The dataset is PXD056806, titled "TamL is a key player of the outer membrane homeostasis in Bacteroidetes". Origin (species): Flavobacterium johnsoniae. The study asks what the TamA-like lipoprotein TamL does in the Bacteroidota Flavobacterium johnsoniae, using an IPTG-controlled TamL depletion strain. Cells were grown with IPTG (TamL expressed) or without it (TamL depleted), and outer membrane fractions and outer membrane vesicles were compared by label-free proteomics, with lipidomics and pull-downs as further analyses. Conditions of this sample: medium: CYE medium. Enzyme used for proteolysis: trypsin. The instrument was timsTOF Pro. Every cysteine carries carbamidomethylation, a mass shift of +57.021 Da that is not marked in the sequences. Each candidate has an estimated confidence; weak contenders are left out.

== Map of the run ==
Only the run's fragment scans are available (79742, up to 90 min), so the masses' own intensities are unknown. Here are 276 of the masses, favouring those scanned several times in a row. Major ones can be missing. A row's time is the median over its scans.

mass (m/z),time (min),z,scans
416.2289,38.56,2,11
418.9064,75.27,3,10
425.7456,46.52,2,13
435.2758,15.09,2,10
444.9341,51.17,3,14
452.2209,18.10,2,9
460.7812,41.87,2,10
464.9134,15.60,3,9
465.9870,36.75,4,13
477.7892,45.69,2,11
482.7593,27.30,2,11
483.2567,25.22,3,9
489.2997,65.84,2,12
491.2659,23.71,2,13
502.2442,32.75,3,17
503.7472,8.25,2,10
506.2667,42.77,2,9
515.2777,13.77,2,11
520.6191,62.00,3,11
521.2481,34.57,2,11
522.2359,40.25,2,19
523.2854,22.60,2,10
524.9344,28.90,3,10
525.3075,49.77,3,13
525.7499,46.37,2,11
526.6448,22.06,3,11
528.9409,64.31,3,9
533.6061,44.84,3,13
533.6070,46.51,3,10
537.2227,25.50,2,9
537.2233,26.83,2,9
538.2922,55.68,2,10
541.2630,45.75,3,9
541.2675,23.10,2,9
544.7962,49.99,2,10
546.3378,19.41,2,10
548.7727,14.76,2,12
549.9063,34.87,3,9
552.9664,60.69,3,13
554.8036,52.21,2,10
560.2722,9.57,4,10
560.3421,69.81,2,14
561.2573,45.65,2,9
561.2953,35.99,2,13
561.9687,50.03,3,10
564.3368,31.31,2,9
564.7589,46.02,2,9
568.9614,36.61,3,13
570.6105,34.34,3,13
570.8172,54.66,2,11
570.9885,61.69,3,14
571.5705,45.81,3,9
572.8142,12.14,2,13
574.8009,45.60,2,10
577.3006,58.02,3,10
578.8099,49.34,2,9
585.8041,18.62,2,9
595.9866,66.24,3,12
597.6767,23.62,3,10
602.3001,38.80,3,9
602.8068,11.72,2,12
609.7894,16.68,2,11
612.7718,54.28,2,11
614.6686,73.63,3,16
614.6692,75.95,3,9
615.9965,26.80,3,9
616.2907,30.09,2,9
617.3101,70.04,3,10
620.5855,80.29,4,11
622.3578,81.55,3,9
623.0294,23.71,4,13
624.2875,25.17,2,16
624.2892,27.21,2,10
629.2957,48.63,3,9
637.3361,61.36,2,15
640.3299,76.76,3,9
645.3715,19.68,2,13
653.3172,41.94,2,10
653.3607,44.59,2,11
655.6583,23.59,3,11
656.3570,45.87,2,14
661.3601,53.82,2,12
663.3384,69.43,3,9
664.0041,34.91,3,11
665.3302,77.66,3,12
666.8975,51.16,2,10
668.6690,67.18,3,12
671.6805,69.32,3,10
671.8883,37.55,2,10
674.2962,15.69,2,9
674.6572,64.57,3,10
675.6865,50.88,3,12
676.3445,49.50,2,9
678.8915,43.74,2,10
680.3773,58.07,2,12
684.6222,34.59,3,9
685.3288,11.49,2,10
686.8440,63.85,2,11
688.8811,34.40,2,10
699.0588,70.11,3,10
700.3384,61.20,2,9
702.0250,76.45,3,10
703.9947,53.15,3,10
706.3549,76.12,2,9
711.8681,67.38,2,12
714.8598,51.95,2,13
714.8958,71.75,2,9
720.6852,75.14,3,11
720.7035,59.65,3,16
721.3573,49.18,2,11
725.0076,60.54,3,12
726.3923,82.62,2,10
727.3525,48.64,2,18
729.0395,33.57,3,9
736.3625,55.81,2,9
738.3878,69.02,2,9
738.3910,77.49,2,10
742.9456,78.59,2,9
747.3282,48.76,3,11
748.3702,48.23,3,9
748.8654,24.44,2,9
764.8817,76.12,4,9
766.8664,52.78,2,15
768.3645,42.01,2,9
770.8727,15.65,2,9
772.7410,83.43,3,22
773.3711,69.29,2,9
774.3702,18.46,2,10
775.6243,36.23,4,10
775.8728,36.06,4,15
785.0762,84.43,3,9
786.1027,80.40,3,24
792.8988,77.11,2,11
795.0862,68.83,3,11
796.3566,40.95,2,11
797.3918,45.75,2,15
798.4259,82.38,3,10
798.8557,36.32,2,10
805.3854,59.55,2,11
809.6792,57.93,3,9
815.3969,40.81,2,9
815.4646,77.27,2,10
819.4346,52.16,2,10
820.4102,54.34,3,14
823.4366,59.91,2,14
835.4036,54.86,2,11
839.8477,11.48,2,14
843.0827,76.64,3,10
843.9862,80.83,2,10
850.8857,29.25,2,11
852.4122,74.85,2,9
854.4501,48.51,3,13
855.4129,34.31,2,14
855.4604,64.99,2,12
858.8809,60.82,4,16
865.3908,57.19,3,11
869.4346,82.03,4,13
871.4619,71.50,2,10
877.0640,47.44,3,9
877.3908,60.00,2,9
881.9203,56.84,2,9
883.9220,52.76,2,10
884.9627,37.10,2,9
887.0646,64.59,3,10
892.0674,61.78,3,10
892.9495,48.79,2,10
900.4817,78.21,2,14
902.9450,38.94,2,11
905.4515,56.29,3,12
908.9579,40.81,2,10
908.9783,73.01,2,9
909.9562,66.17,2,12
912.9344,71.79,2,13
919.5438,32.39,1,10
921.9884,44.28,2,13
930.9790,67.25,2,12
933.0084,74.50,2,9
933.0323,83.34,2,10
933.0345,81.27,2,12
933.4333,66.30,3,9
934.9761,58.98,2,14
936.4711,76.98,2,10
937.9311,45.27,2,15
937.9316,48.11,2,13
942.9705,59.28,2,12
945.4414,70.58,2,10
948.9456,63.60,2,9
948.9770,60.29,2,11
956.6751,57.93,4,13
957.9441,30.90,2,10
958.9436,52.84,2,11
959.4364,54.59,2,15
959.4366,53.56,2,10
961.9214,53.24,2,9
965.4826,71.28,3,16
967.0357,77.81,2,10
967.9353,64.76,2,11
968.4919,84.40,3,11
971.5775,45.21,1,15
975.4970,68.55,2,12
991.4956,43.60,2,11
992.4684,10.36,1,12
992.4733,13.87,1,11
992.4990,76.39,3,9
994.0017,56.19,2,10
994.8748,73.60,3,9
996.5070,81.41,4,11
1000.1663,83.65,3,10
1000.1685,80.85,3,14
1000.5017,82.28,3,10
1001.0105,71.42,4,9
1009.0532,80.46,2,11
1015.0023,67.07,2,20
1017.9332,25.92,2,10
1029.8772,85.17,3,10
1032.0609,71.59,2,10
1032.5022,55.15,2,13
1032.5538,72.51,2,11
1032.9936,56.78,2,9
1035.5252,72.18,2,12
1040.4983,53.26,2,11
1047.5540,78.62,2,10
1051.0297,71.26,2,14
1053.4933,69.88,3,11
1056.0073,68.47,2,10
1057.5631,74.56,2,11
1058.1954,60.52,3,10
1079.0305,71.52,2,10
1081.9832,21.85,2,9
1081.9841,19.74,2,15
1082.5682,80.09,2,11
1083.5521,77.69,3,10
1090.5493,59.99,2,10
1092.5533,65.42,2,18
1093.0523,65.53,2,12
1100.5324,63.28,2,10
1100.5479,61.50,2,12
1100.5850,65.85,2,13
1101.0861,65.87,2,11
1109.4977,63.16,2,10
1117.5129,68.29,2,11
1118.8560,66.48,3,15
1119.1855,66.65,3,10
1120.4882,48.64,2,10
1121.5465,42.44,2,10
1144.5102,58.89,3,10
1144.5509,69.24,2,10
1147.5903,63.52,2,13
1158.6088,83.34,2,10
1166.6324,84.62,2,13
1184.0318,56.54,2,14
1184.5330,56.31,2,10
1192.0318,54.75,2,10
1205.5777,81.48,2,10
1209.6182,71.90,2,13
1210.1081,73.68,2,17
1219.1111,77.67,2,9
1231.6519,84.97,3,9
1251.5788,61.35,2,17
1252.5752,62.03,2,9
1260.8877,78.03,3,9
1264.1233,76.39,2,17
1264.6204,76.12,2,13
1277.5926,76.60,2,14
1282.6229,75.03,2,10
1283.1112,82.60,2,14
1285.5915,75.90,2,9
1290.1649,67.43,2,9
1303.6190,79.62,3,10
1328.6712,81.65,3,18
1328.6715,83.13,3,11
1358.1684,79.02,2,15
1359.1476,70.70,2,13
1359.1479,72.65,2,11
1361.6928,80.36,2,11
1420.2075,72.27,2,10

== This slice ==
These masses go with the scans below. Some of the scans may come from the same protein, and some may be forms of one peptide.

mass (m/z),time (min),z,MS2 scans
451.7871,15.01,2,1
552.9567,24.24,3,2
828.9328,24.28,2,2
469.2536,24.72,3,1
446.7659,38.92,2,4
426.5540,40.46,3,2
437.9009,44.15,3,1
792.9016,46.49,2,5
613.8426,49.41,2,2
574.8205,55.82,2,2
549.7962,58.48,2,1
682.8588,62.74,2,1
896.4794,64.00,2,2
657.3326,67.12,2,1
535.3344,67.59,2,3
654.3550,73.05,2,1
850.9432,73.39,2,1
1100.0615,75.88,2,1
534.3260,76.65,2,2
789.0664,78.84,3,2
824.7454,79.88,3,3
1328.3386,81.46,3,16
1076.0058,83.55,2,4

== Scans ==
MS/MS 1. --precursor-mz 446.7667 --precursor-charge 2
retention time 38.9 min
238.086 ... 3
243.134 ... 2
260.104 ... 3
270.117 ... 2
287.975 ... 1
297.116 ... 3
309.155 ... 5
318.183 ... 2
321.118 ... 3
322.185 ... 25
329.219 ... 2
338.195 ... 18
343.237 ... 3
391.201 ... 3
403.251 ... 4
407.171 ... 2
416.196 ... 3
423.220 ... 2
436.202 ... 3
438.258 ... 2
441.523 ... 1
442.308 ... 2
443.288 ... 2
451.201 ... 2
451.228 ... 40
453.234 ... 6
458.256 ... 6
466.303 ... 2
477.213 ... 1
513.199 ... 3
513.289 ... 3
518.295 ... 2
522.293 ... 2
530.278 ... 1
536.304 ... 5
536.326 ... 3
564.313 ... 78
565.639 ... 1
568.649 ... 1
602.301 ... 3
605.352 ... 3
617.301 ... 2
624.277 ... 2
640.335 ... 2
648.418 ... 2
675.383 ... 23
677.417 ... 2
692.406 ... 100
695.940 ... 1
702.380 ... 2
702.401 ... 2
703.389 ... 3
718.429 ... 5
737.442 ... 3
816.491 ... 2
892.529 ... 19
Top candidate: SLKIEFR
How sure: very strong, 99%
Other candidates: -
Labelled peaks: 243.13 int. IE; 322.19 y2; 329.22 b3; 338.20 y5-NH3++; 403.25 y6++; 438.26 parent-NH3++; 442.31 b4; 451.23 y3; 518.30 int. KIEF; 564.31 y4; 675.38 y5-NH3; 692.41 y5; 892.53 parent

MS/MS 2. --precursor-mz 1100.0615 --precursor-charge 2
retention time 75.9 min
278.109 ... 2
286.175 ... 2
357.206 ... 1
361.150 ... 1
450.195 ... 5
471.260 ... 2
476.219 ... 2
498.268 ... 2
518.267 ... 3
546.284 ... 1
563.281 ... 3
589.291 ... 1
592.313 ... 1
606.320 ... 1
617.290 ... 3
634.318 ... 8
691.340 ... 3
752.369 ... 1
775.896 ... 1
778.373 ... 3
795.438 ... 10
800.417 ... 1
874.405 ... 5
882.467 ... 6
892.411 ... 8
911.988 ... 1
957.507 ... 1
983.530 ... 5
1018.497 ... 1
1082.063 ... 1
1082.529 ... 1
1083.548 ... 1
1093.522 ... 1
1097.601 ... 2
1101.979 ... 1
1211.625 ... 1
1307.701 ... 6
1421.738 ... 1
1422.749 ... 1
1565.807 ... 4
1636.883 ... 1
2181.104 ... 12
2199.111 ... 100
Top candidate: YNTALAGSNPNLTSPLSFGFK
How sure: very strong, 99%
Other candidates: -
Labelled peaks: 278.11 b2; 286.18 int. TAL; 361.15 b3-H2O; 450.20 b4; 498.27 y4; 563.28 b5; 606.32 a6; 617.29 b6-NH3; 634.32 b6; 691.34 b7; 778.37 b8; 795.44 y7; 874.41 b9-H2O; 882.47 y8; 892.41 b9; 983.53 y9; 1307.70 y12; 1421.74 y13; 1422.75 y13 isotope; 1565.81 y15; 2199.11 parent

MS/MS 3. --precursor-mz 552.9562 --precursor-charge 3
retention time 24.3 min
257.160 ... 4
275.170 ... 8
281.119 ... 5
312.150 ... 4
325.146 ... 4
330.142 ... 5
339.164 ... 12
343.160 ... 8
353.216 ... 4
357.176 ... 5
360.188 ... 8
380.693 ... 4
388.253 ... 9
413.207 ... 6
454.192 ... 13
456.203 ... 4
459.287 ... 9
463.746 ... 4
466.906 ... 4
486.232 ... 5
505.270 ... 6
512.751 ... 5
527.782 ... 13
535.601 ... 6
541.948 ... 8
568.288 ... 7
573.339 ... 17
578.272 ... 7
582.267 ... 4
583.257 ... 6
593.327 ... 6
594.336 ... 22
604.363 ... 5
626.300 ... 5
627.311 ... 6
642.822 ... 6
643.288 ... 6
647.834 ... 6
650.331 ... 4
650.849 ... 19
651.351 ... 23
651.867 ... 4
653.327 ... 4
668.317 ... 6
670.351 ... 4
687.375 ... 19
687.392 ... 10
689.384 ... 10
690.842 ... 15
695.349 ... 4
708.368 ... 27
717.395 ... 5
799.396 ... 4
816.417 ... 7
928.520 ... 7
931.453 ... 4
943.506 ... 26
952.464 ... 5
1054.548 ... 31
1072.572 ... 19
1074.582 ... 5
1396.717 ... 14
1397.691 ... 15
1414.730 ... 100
Top candidate: EINDLQKENNALQK
How sure: very strong, 99%
Other candidates: -
Labelled peaks: 257.16 y2-H2O; 275.17 y2; 339.16 b3-H2O; 343.16 int. IND; 357.18 b3; 388.25 y3; 454.19 b4-H2O; 459.29 y4; 486.23 int. KENN; 527.78 y9-H2O++; 573.34 y5; 593.33 y10++; 626.30 b11-H2O++; 650.85 y11++; 651.35 y11++ isotope; 670.35 y6-NH3; 687.38 y6; 799.40 y7-NH3; 816.42 y7; 952.46 b8-H2O; 1054.55 y9-H2O; 1072.57 y9; 1396.72 y12-H2O; 1397.69 y12-NH3; 1414.73 y12

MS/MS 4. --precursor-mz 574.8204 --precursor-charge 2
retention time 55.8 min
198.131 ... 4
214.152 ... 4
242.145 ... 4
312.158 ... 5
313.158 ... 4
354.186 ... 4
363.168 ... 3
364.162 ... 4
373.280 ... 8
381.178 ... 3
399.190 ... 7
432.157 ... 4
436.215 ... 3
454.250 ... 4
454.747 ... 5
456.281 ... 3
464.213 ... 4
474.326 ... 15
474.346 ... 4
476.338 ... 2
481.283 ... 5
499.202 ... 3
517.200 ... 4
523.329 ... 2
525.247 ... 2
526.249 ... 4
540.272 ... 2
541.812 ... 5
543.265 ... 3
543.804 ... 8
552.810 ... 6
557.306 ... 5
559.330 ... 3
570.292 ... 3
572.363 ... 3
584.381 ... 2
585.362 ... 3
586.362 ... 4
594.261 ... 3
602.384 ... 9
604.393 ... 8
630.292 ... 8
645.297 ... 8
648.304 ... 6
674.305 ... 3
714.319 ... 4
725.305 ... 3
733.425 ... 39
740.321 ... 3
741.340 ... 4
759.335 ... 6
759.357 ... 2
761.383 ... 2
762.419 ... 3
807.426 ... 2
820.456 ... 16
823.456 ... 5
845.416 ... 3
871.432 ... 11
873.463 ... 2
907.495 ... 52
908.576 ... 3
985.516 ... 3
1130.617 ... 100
Top candidate: QLSSMQTLLK
How sure: very strong, 99%
Other candidates: -
Labelled peaks: 214.15 a2; 373.28 y3; 399.19 b4-NH3; 454.25 y8++; 456.28 int. QTLL; 474.33 y4; 585.36 y5-NH3; 602.38 y5; 733.43 y6; 759.34 b7-NH3; 820.46 y7; 871.43 b8-H2O; 907.50 y8

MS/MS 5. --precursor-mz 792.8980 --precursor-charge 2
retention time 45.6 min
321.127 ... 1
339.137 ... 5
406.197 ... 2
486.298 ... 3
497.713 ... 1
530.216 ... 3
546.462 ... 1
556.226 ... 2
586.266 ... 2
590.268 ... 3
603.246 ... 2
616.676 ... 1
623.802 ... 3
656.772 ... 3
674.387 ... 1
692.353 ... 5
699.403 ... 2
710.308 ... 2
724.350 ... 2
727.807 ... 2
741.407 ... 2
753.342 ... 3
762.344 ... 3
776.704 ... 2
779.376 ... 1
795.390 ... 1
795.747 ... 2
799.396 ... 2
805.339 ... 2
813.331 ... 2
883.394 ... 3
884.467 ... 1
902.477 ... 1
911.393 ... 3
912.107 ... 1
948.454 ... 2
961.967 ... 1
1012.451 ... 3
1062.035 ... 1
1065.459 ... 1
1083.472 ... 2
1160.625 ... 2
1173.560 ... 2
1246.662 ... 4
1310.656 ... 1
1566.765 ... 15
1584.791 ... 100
Top candidate: SNHSEEQVTALLEK
How sure: strong, 90%
Other candidates: -
Labelled peaks: 321.13 b3-H2O; 339.14 b3; 497.71 b9-H2O++; 590.27 b11-NH3++; 692.35 y12++; 883.39 a8; 911.39 b8; 1012.45 b9; 1065.46 b10-H2O; 1083.47 b10; 1246.66 y11; 1584.79 parent

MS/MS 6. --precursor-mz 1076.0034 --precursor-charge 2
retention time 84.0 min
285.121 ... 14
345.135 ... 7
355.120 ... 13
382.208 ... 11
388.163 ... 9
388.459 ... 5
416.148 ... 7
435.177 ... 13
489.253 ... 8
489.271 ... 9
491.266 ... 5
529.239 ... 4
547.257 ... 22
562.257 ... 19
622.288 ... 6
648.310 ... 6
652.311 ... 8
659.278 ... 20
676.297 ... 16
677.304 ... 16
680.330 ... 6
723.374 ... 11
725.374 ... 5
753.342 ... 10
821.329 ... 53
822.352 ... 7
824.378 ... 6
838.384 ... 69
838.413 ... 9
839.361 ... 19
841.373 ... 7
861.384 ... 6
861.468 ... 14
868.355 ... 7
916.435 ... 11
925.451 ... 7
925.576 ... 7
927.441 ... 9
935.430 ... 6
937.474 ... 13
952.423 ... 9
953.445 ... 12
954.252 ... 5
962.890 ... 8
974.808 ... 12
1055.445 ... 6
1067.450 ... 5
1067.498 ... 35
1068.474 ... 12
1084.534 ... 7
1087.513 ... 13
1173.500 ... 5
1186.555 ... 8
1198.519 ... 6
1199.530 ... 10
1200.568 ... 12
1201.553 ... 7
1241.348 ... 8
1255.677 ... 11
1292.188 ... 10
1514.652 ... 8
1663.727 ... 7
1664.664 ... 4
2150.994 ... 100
Top candidate: NTSMLEYLDFVDAYLDNK
How sure: strong, 90%
Other candidates: -
Labelled peaks: 285.12 b3-H2O; 489.27 y4; 529.24 b5-H2O; 547.26 b5; 648.31 y11-NH3++; 659.28 b6-NH3; 676.30 b6; 723.37 y6; 838.38 y7; 839.36 b7; 916.44 y15-NH3++; 935.43 b8-NH3; 937.47 y8; 1067.50 parent-NH3++; 1084.53 y9; 2150.99 parent

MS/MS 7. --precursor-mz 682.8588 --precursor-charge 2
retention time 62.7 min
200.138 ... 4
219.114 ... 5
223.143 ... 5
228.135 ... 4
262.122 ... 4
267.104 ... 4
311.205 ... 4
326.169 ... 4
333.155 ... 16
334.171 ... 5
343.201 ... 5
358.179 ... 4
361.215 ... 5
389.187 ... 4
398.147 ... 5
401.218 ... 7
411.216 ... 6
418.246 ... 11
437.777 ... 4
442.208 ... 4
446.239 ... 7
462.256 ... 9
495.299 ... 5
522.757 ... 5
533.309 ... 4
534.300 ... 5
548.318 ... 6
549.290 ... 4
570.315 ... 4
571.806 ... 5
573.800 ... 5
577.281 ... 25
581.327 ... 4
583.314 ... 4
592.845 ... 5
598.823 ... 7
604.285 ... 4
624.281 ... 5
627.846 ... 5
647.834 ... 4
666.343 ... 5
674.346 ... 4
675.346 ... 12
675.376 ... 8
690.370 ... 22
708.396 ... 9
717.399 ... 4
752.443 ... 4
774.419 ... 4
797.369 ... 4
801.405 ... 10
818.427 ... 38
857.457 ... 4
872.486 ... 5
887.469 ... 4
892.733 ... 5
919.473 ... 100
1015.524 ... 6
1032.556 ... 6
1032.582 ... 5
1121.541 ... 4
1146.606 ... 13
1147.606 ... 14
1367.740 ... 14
Top candidate: AFNITQIDTDVK
How sure: very strong, 99%
Other candidates: -
Labelled peaks: 200.14 int. NI-CO; 219.11 b2; 228.14 int. NI; 333.16 b3; 343.20 y3-H2O; 418.25 a4; 446.24 b4; 462.26 y4; 573.80 y10++; 577.28 y5; 674.35 parent-NH3++; 675.35 b6; 690.37 y6; 801.41 y7-NH3; 818.43 y7; 919.47 y8; 1015.52 y9-NH3; 1032.56 y9; 1146.61 y10; 1147.61 y10 isotope

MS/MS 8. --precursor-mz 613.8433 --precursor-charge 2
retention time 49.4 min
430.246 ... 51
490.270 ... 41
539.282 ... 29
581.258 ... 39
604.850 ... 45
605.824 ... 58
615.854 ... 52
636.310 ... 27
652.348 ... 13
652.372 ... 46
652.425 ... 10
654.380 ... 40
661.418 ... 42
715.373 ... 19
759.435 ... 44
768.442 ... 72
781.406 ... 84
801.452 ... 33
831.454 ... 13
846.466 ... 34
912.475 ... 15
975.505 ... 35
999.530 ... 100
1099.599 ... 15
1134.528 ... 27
Top candidate: KVAFELASYAK
How sure: very strong, 99%
Other candidates: -
Labelled peaks: 539.28 y5; 652.37 y6; 759.44 b7; 781.41 y7; 846.47 b8; 999.53 y9

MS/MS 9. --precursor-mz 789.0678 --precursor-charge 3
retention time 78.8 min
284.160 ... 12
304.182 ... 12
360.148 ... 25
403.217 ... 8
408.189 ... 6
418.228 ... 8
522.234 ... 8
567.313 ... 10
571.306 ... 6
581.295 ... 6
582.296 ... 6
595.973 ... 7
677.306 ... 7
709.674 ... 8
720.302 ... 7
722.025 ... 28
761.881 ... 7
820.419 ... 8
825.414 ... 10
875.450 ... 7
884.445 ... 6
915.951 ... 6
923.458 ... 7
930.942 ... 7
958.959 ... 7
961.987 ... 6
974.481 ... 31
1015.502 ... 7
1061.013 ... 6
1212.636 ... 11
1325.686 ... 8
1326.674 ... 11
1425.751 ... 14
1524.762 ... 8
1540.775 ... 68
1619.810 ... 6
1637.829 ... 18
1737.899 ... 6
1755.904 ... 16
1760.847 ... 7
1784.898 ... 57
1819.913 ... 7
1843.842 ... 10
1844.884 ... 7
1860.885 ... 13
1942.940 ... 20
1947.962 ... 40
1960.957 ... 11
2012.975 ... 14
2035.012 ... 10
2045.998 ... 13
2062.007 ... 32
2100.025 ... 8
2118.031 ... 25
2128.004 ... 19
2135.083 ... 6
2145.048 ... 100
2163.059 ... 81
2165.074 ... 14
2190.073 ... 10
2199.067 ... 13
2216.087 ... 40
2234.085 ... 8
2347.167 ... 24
Top candidate: TTVTNFGLAHVANVDPFYNTAL
How sure: very strong, 99%
Other candidates: -
Labelled peaks: 284.16 b3-H2O; 304.18 y3; 403.22 b4; 408.19 int. PFY; 418.23 y4; 522.23 int. PFYN; 571.31 b11++; 581.30 y5; 761.88 b15-H2O++; 825.41 y7; 884.45 b17-NH3++; 915.95 y17-H2O++; 974.48 b18++; 1212.64 b12; 1326.67 b13; 1425.75 b14; 1540.78 b15; 1619.81 b16-H2O; 1637.83 b16; 1784.90 b17; 1947.96 b18; 2046.00 y19-H2O; 2062.01 b19; 2145.05 b20-H2O; 2163.06 b20; 2216.09 b21-H2O; 2234.09 b21

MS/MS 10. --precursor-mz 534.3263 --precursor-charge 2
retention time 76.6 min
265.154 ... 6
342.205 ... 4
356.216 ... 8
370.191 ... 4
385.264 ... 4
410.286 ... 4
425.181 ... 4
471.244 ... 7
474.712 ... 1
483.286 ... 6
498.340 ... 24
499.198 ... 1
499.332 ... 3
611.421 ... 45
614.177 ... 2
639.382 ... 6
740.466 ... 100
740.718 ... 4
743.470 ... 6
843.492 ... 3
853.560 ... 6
Top candidate: DVIEILIPR
How sure: very strong, 99%
Other candidates: -
Labelled peaks: 342.21 int. VIE; 356.22 int. IEI; 498.34 y4; 611.42 y5; 740.47 y6; 853.56 y7

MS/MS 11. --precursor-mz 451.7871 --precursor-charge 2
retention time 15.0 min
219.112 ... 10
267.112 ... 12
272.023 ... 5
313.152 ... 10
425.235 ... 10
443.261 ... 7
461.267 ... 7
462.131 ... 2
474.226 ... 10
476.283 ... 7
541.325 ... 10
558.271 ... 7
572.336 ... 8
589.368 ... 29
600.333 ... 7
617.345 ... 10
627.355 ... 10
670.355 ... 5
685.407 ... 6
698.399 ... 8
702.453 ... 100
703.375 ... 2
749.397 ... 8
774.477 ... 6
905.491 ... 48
Top candidate: SILLNSKK
How sure: very strong, 99%
Other candidates: -
Labelled peaks: 443.26 int. LNSK; 476.28 y4; 541.33 b5; 572.34 y5-NH3; 589.37 y5; 702.45 y6

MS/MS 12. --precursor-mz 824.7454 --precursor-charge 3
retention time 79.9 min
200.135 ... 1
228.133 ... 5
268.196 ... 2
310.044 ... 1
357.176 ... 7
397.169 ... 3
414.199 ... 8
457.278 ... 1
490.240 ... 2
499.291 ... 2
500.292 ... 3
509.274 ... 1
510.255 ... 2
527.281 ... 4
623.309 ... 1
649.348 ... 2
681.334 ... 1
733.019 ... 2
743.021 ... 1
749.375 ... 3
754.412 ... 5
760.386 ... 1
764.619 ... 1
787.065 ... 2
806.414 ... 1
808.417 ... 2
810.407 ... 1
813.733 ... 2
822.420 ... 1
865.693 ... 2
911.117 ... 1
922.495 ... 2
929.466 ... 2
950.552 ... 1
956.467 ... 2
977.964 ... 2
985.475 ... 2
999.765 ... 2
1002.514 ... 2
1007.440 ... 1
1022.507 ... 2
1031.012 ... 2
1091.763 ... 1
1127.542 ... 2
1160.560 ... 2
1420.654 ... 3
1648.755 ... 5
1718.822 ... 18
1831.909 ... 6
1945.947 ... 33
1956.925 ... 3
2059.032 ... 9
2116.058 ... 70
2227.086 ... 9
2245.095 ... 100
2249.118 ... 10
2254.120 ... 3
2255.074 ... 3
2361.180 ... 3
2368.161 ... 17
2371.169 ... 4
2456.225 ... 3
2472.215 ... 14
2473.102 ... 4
Top candidate: NIEGINLANLMESAIENRPDMK
How sure: very strong, 99%
Other candidates: -
Labelled peaks: 228.13 b2; 357.18 b3; 397.17 b4-NH3; 414.20 b4; 490.24 y4; 499.29 a5; 509.27 b5-H2O; 510.26 b5-NH3; 527.28 b5; 623.31 b6-H2O; 754.41 b7; 760.39 y6; 808.42 b8-NH3; 985.48 y8-NH3; 1002.51 y8; 1160.56 y10; 1420.65 y12; 1718.82 y15; 1831.91 y16; 1945.95 y17; 2059.03 y18; 2116.06 y19; 2227.09 y20-H2O; 2245.10 y20; 2472.22 parent

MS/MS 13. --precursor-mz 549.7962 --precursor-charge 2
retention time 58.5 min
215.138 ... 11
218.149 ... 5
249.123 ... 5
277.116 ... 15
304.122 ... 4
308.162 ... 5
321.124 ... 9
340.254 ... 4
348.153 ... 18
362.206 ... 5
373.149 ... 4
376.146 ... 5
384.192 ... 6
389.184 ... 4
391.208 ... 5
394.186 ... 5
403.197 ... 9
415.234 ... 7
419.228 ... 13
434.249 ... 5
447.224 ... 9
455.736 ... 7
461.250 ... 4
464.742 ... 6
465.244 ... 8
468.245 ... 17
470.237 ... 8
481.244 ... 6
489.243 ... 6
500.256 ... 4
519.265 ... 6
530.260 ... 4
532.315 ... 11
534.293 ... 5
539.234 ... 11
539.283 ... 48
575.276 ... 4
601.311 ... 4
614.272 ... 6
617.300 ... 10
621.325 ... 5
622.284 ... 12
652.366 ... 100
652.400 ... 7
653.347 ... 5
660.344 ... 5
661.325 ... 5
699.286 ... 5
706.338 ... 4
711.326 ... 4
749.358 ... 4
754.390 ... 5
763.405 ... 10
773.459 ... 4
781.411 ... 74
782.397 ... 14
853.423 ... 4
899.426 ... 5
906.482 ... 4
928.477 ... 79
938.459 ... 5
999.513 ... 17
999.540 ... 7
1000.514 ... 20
Compared with scan 8, this peptide measures about 128.09 Da lighter. Shared peaks include scan 8's y5, y6, y7 and y9.
Top candidate: VAFELASYAK
How sure: very strong, 99%
Other candidates: -
Labelled peaks: 218.15 y2; 249.12 int. FE-CO; 277.12 int. FE; 348.15 int. AFE; 391.21 y7++; 419.23 a4; 447.22 b4; 455.74 y8-H2O++; 464.74 y8++; 468.25 y4; 500.26 y9++; 539.28 y5; 652.37 y6; 763.41 y7-H2O; 781.41 y7; 928.48 y8; 999.51 y9; 1000.51 y9 isotope

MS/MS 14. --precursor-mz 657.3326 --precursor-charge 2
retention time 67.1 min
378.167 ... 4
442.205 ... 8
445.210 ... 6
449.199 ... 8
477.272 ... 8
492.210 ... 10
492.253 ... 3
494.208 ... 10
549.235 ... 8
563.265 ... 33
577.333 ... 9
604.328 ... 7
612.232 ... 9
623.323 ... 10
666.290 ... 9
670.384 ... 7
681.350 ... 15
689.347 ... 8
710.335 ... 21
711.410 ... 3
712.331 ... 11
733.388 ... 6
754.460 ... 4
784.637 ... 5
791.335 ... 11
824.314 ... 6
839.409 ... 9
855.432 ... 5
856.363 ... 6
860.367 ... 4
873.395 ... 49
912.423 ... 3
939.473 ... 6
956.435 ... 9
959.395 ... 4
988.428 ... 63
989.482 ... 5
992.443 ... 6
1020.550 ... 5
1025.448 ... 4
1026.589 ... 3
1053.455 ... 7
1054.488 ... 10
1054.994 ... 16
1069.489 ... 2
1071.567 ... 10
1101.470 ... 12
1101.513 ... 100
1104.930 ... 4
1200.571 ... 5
Top candidate: LVLDYFGEETK
How sure: very strong, 99%
Other candidates: -
Labelled peaks: 563.27 y5; 604.33 b5; 710.34 y6; 733.39 b6-H2O; 856.36 y7-NH3; 873.40 y7; 988.43 y8; 1101.51 y9; 1200.57 y10

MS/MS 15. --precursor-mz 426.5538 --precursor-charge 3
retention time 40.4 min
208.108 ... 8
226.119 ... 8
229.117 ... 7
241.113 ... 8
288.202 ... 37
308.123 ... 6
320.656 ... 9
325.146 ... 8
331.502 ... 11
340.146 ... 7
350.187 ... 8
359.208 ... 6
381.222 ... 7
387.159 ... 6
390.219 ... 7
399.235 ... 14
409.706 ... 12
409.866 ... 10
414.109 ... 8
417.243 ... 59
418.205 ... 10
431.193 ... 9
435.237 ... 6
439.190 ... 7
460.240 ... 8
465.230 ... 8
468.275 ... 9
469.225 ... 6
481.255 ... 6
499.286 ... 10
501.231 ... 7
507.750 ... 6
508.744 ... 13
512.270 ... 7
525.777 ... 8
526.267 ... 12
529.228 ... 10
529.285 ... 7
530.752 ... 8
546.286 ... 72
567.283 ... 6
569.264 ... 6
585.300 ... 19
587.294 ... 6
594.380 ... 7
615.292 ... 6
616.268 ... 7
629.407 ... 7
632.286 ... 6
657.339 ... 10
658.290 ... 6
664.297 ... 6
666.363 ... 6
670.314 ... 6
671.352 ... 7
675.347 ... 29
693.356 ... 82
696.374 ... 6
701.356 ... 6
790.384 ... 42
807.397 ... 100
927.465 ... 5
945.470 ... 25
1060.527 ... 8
Top candidate: DLNKNFEELR
How sure: very strong, 99%
Other candidates: -
Labelled peaks: 229.12 b2; 288.20 y2; 325.15 b3-H2O; 399.24 y3-H2O; 417.24 y3; 546.29 y4; 567.28 b5-H2O; 585.30 b5; 675.35 y5-H2O; 693.36 y5; 807.40 y6

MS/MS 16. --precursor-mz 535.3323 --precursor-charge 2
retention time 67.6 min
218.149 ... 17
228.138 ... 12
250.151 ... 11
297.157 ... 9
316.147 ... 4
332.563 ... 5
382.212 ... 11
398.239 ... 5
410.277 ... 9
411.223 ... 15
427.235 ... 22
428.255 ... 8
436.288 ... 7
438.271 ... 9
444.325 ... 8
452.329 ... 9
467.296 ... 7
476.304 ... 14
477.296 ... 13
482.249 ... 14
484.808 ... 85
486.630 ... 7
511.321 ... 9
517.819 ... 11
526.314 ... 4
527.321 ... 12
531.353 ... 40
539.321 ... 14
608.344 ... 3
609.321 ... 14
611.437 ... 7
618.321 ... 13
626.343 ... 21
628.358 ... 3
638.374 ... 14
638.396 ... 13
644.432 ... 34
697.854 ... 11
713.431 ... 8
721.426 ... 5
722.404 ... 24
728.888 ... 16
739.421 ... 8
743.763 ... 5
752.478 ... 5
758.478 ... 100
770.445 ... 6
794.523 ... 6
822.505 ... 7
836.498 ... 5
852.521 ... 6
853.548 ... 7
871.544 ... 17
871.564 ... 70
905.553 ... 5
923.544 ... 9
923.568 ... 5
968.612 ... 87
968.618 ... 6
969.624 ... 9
Top candidate: TPLNLSLIAK
How sure: very strong, 99%
Other candidates: -
Labelled peaks: 218.15 y2; 428.26 int. LNLS; 436.29 y8++; 438.27 int. PLNL; 444.33 y4; 476.30 y9-NH3++; 484.81 y9++; 511.32 a5; 531.35 y5; 539.32 b5; 608.34 b6-H2O; 609.32 b6-NH3; 626.34 b6; 644.43 y6; 721.43 b7-H2O; 722.40 b7-NH3; 739.42 b7; 758.48 y7; 852.52 b8; 853.55 y8-H2O; 871.56 y8; 905.55 b9-H2O; 923.57 b9; 968.61 y9

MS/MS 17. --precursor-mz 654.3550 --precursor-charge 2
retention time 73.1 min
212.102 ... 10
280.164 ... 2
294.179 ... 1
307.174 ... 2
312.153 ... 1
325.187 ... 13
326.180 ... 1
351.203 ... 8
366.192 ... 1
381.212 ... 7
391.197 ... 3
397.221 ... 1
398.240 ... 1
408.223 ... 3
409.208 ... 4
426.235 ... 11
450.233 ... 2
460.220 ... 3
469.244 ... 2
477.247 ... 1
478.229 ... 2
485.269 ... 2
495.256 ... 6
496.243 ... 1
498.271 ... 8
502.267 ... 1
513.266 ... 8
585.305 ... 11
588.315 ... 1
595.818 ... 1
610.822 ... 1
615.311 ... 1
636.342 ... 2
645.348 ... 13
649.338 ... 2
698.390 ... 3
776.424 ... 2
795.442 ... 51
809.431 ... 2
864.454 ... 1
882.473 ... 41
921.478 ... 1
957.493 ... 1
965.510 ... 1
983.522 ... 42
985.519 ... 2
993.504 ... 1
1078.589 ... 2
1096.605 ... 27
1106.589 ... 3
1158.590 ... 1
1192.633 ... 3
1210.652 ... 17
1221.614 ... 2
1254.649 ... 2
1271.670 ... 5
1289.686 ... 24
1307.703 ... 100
Against scan 2, the neutral mass is about 891.41 Da lighter. Shared peaks include scan 2's y4, y7, y8 and y9.
Top candidate: PNLTSPLSFGFK
How sure: very strong, 99%
Other candidates: -
Labelled peaks: 212.10 b2; 294.18 y2; 307.17 b3-H2O; 325.19 b3; 351.20 y3; 398.24 a4; 408.22 b4-H2O; 409.21 b4-NH3; 426.24 b4; 485.27 a5; 495.26 b5-H2O; 496.24 b5-NH3; 498.27 y4; 502.27 int. PLSFG; 513.27 b5; 585.31 y5; 645.35 parent-H2O++; 649.34 int. PLSFGF; 698.39 y6; 795.44 y7; 864.45 y8-H2O; 882.47 y8; 957.49 b9; 965.51 y9-H2O; 983.52 y9; 1078.59 y10-H2O; 1096.61 y10; 1192.63 y11-H2O; 1210.65 y11; 1307.70 parent

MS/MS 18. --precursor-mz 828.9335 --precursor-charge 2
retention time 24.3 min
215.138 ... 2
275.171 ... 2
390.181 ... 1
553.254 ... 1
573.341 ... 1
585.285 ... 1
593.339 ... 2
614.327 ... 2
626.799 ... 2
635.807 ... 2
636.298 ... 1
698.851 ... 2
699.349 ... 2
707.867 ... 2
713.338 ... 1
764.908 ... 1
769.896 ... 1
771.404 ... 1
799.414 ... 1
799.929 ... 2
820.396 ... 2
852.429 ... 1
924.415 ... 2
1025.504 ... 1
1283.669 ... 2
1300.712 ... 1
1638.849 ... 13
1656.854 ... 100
The same neutral mass as scan 3, at another charge and at about the same time. The peaks in common include scan 3's y2, y5 and y10++.
Top candidate: EINDLQKENNALQK
How sure: strong, 90%
Other candidates: -
Labelled peaks: 215.14 a2; 275.17 y2; 573.34 y5; 585.29 b5; 593.34 y10++; 626.80 b11-NH3++; 698.85 y12-H2O++; 699.35 y12-NH3++; 707.87 y12++; 713.34 b6; 1283.67 y11-NH3; 1656.85 parent

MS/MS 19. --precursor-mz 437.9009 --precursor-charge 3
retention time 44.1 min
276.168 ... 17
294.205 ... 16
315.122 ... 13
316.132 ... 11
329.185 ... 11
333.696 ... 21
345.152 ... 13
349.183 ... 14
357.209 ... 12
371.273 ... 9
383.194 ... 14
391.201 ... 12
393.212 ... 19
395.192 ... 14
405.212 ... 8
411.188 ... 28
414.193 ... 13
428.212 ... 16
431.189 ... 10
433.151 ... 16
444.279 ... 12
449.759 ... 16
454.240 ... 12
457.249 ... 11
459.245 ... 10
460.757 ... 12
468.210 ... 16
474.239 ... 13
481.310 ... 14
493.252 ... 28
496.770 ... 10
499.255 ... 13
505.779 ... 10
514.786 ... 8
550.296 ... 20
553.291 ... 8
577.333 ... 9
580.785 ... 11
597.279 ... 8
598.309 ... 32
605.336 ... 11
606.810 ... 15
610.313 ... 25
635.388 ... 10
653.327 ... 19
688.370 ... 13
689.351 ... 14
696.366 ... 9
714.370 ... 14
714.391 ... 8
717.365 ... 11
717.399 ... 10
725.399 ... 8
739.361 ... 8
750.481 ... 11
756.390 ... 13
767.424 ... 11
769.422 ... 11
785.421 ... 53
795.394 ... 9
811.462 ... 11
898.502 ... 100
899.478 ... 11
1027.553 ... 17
Top candidate: VNAEIAKEYFK
How sure: very strong, 99%
Other candidates: -
Labelled peaks: 329.19 int. AKE; 349.18 y5-NH3++; 393.21 y6++; 414.19 b4; 428.21 int. NAEI; 449.76 y7++; 457.25 y3; 598.31 b6; 606.81 y10++; 696.37 y5-H2O; 714.39 y5; 785.42 y6; 898.50 y7; 1027.55 y8

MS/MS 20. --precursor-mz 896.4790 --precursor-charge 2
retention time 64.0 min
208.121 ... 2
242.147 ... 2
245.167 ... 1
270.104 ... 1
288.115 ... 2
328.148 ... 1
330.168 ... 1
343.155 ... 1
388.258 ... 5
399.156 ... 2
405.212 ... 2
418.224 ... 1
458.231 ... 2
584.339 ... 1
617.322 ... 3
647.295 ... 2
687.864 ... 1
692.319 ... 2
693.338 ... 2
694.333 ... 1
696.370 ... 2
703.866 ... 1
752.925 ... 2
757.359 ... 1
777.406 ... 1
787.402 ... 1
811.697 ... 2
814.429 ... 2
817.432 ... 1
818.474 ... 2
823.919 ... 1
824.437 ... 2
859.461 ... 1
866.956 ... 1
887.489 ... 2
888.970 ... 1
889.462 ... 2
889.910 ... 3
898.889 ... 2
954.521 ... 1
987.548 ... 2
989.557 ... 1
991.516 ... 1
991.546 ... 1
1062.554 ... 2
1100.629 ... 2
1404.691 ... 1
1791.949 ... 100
Top candidate: ASELQYLKEINDLQK
How sure: very strong, 99%
Other candidates: -
Labelled peaks: 270.10 b3-H2O; 288.12 b3; 388.26 y3; 617.32 y5; 687.86 y11-NH3++; 692.32 b6; 694.33 b12-NH3++; 696.37 y11++; 752.93 y12++; 787.40 b7-H2O; 814.43 b14-H2O++; 817.43 y13++; 859.46 y7; 887.49 parent-H2O++; 987.55 y8; 1062.55 b9; 1100.63 y9; 1404.69 b12; 1791.95 parent

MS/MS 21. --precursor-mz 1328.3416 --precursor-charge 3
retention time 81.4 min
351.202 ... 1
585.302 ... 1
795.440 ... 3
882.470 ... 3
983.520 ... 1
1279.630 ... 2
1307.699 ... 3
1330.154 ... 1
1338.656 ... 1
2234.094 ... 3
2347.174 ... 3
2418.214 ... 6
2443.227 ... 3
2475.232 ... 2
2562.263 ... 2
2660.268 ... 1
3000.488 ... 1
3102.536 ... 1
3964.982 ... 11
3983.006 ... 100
Relative to scan 2, this peptide measures about 1783.89 Da heavier. The peaks in common include scan 2's y7, y8, y9 and y12. Shifted by that mass: scan 2's b4 to 2234.09 (b21 here), b5 to 2347.17 (b22 here), b6 to 2418.21 (b23 here), b7 to 2475.23 (b24 here), b8 to 2562.26 (b25 here).
Top candidate: TTVTNFGLAHVANVDPFYNTALAGSNPNLTSPLSFGFK
How sure: strong, 90%
Other candidates: -
Labelled peaks: 351.20 y3; 585.30 y5; 795.44 y7; 882.47 y8; 983.52 y9; 1279.63 y24++; 1307.70 y12; 1330.15 b26-NH3++; 1338.66 b26++; 2234.09 b21; 2347.17 b22; 2418.21 b23; 2443.23 y23; 2475.23 b24; 2562.26 b25; 3000.49 b29; 3983.01 parent

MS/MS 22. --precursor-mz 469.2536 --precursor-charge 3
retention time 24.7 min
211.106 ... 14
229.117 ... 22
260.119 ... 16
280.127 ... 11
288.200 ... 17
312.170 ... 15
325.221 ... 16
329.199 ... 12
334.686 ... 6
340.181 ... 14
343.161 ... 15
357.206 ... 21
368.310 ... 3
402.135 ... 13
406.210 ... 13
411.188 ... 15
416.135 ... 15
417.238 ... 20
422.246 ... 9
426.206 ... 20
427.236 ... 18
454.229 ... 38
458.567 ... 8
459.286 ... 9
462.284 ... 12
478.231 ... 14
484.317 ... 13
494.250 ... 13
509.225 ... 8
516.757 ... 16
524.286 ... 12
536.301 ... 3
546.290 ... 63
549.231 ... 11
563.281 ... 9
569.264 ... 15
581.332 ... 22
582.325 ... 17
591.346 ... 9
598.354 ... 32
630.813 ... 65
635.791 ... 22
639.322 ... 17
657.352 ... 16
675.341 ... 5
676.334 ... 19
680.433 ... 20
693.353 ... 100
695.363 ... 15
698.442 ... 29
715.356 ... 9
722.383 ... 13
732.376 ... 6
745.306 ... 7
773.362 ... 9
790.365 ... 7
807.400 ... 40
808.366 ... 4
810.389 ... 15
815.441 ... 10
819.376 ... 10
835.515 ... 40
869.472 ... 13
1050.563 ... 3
Compared with scan 15, the neutral mass is about 128.10 Da heavier. Recurring here: that scan's y2, y3, y4, y5 and y6.
Top candidate: KDLNKNFEELR
How sure: very strong, 99%
Other candidates: -
Labelled peaks: 229.12 int. DL; 288.20 y2; 340.18 b3-NH3; 343.16 int. DLN; 357.21 b6++; 417.24 y3; 454.23 b4-NH3; 516.76 y8-NH3++; 546.29 y4; 581.33 b5-H2O; 582.33 b5-NH3; 630.81 y10-NH3++; 639.32 y10++; 675.34 y5-H2O; 676.33 y5-NH3; 693.35 y5; 790.37 y6-NH3; 807.40 y6

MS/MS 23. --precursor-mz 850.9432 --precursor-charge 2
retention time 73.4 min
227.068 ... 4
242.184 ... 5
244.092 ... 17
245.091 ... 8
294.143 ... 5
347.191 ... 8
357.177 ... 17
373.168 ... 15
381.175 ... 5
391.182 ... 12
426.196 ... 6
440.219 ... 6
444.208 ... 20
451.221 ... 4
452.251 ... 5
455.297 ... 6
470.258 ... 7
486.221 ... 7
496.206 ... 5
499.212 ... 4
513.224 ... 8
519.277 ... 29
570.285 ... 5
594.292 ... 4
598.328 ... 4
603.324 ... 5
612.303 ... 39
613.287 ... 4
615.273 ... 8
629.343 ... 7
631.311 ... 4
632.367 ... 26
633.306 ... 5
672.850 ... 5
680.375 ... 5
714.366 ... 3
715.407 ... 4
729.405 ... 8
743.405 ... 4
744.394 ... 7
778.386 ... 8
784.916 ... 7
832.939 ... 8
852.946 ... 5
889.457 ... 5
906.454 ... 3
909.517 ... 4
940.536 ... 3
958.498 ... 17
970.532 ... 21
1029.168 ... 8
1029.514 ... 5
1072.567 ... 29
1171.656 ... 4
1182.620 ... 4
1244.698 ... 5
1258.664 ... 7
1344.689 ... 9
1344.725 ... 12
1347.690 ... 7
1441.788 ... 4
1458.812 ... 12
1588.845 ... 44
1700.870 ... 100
Top candidate: DQLSSVLYYIKEDK
How sure: very strong, 99%
Other candidates: -
Labelled peaks: 227.07 b2-NH3; 244.09 b2; 357.18 b3; 373.17 y3-H2O; 391.18 y3; 426.20 b4-H2O; 440.22 int. LYY; 444.21 b4; 513.22 b5-H2O; 519.28 y4; 612.30 b6-H2O; 613.29 b6-NH3; 629.34 y10++; 632.37 y5; 672.85 y11++; 729.41 y12++; 743.41 b7; 778.39 y6-NH3; 784.92 y13-NH3++; 906.45 b8; 958.50 y7; 1182.62 b10; 1344.69 y11; 1700.87 parent

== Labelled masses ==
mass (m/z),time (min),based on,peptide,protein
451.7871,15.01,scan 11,SILLNSKK,Outer membrane efflux protein (A5FBX4)
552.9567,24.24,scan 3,EINDLQKENNALQK,Outer membrane efflux protein (A5FBX4)
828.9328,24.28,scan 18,EINDLQKENNALQK,Outer membrane efflux protein (A5FBX4)
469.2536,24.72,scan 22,KDLNKNFEELR,Outer membrane efflux protein (A5FBX4)
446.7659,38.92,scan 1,SLKIEFR,Outer membrane efflux protein (A5FBX4)
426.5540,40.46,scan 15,DLNKNFEELR,Outer membrane efflux protein (A5FBX4)
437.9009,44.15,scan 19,VNAEIAKEYFK,Outer membrane efflux protein (A5FBX4)
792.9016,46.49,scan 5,SNHSEEQVTALLEK,ATP-dependent DNA helicase RecQ (A5FNN6)
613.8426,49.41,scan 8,KVAFELASYAK,"Electron transfer flavoprotein, alpha subunit (A5FJW0)"
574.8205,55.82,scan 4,QLSSMQTLLK,Outer membrane efflux protein (A5FBX4)
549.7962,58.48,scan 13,VAFELASYAK,"Electron transfer flavoprotein, alpha subunit (A5FJW0)"
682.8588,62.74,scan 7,AFNITQIDTDVK,"Electron transfer flavoprotein, alpha subunit (A5FJW0)"
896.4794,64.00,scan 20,ASELQYLKEINDLQK,Outer membrane efflux protein (A5FBX4)
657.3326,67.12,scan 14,LVLDYFGEETK,ATP-dependent DNA helicase RecQ (A5FNN6)
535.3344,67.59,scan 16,TPLNLSLIAK,ATP-dependent DNA helicase RecQ (A5FNN6)
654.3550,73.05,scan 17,PNLTSPLSFGFK,Uncharacterized protein (A5FEB7)
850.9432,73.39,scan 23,DQLSSVLYYIKEDK,ATP-dependent DNA helicase RecQ (A5FNN6)
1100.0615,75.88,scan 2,YNTALAGSNPNLTSPLSFGFK,Uncharacterized protein (A5FEB7)
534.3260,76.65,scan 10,DVIEILIPR,metK
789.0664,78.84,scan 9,TTVTNFGLAHVANVDPFYNTAL,Uncharacterized protein (A5FEB7)
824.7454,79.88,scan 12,NIEGINLANLMESAIENRPDMK,Outer membrane efflux protein (A5FBX4)
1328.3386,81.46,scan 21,TTVTNFGLAHVANVDPFYNTALAGSNPNLTSPLSFGFK,Uncharacterized protein (A5FEB7)
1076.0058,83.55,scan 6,NTSMLEYLDFVDAYLDNK,Outer membrane efflux protein (A5FBX4)

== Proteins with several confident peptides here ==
- Scans 1, 3, 4, 6, 11, 12, 15, 18, 19, 20 and 22: 10 peptides of Outer membrane efflux protein (Fjoh_4293, A5FBX4). These scans cover residues 106-116, 121-127, 146-155, 176-197, 224-245 and 369-404 of its 412 residues.
- Scans 2, 9, 17 and 21: 4 peptides of Uncharacterized protein (Fjoh_3442, A5FEB7). These scans cover residues 172-209 of its 212 residues.
- Scans 5, 14, 16 and 23: 4 peptides of ATP-dependent DNA helicase RecQ (Fjoh_0137, A5FNN6). These scans cover residues 456-465, 467-480, 526-539 and 545-555 of its 631 residues.
- Scans 7, 8 and 13: 3 peptides of Electron transfer flavoprotein, alpha subunit (Fjoh_1473, A5FJW0). These scans cover residues 16-26 and 137-148 of its 322 residues.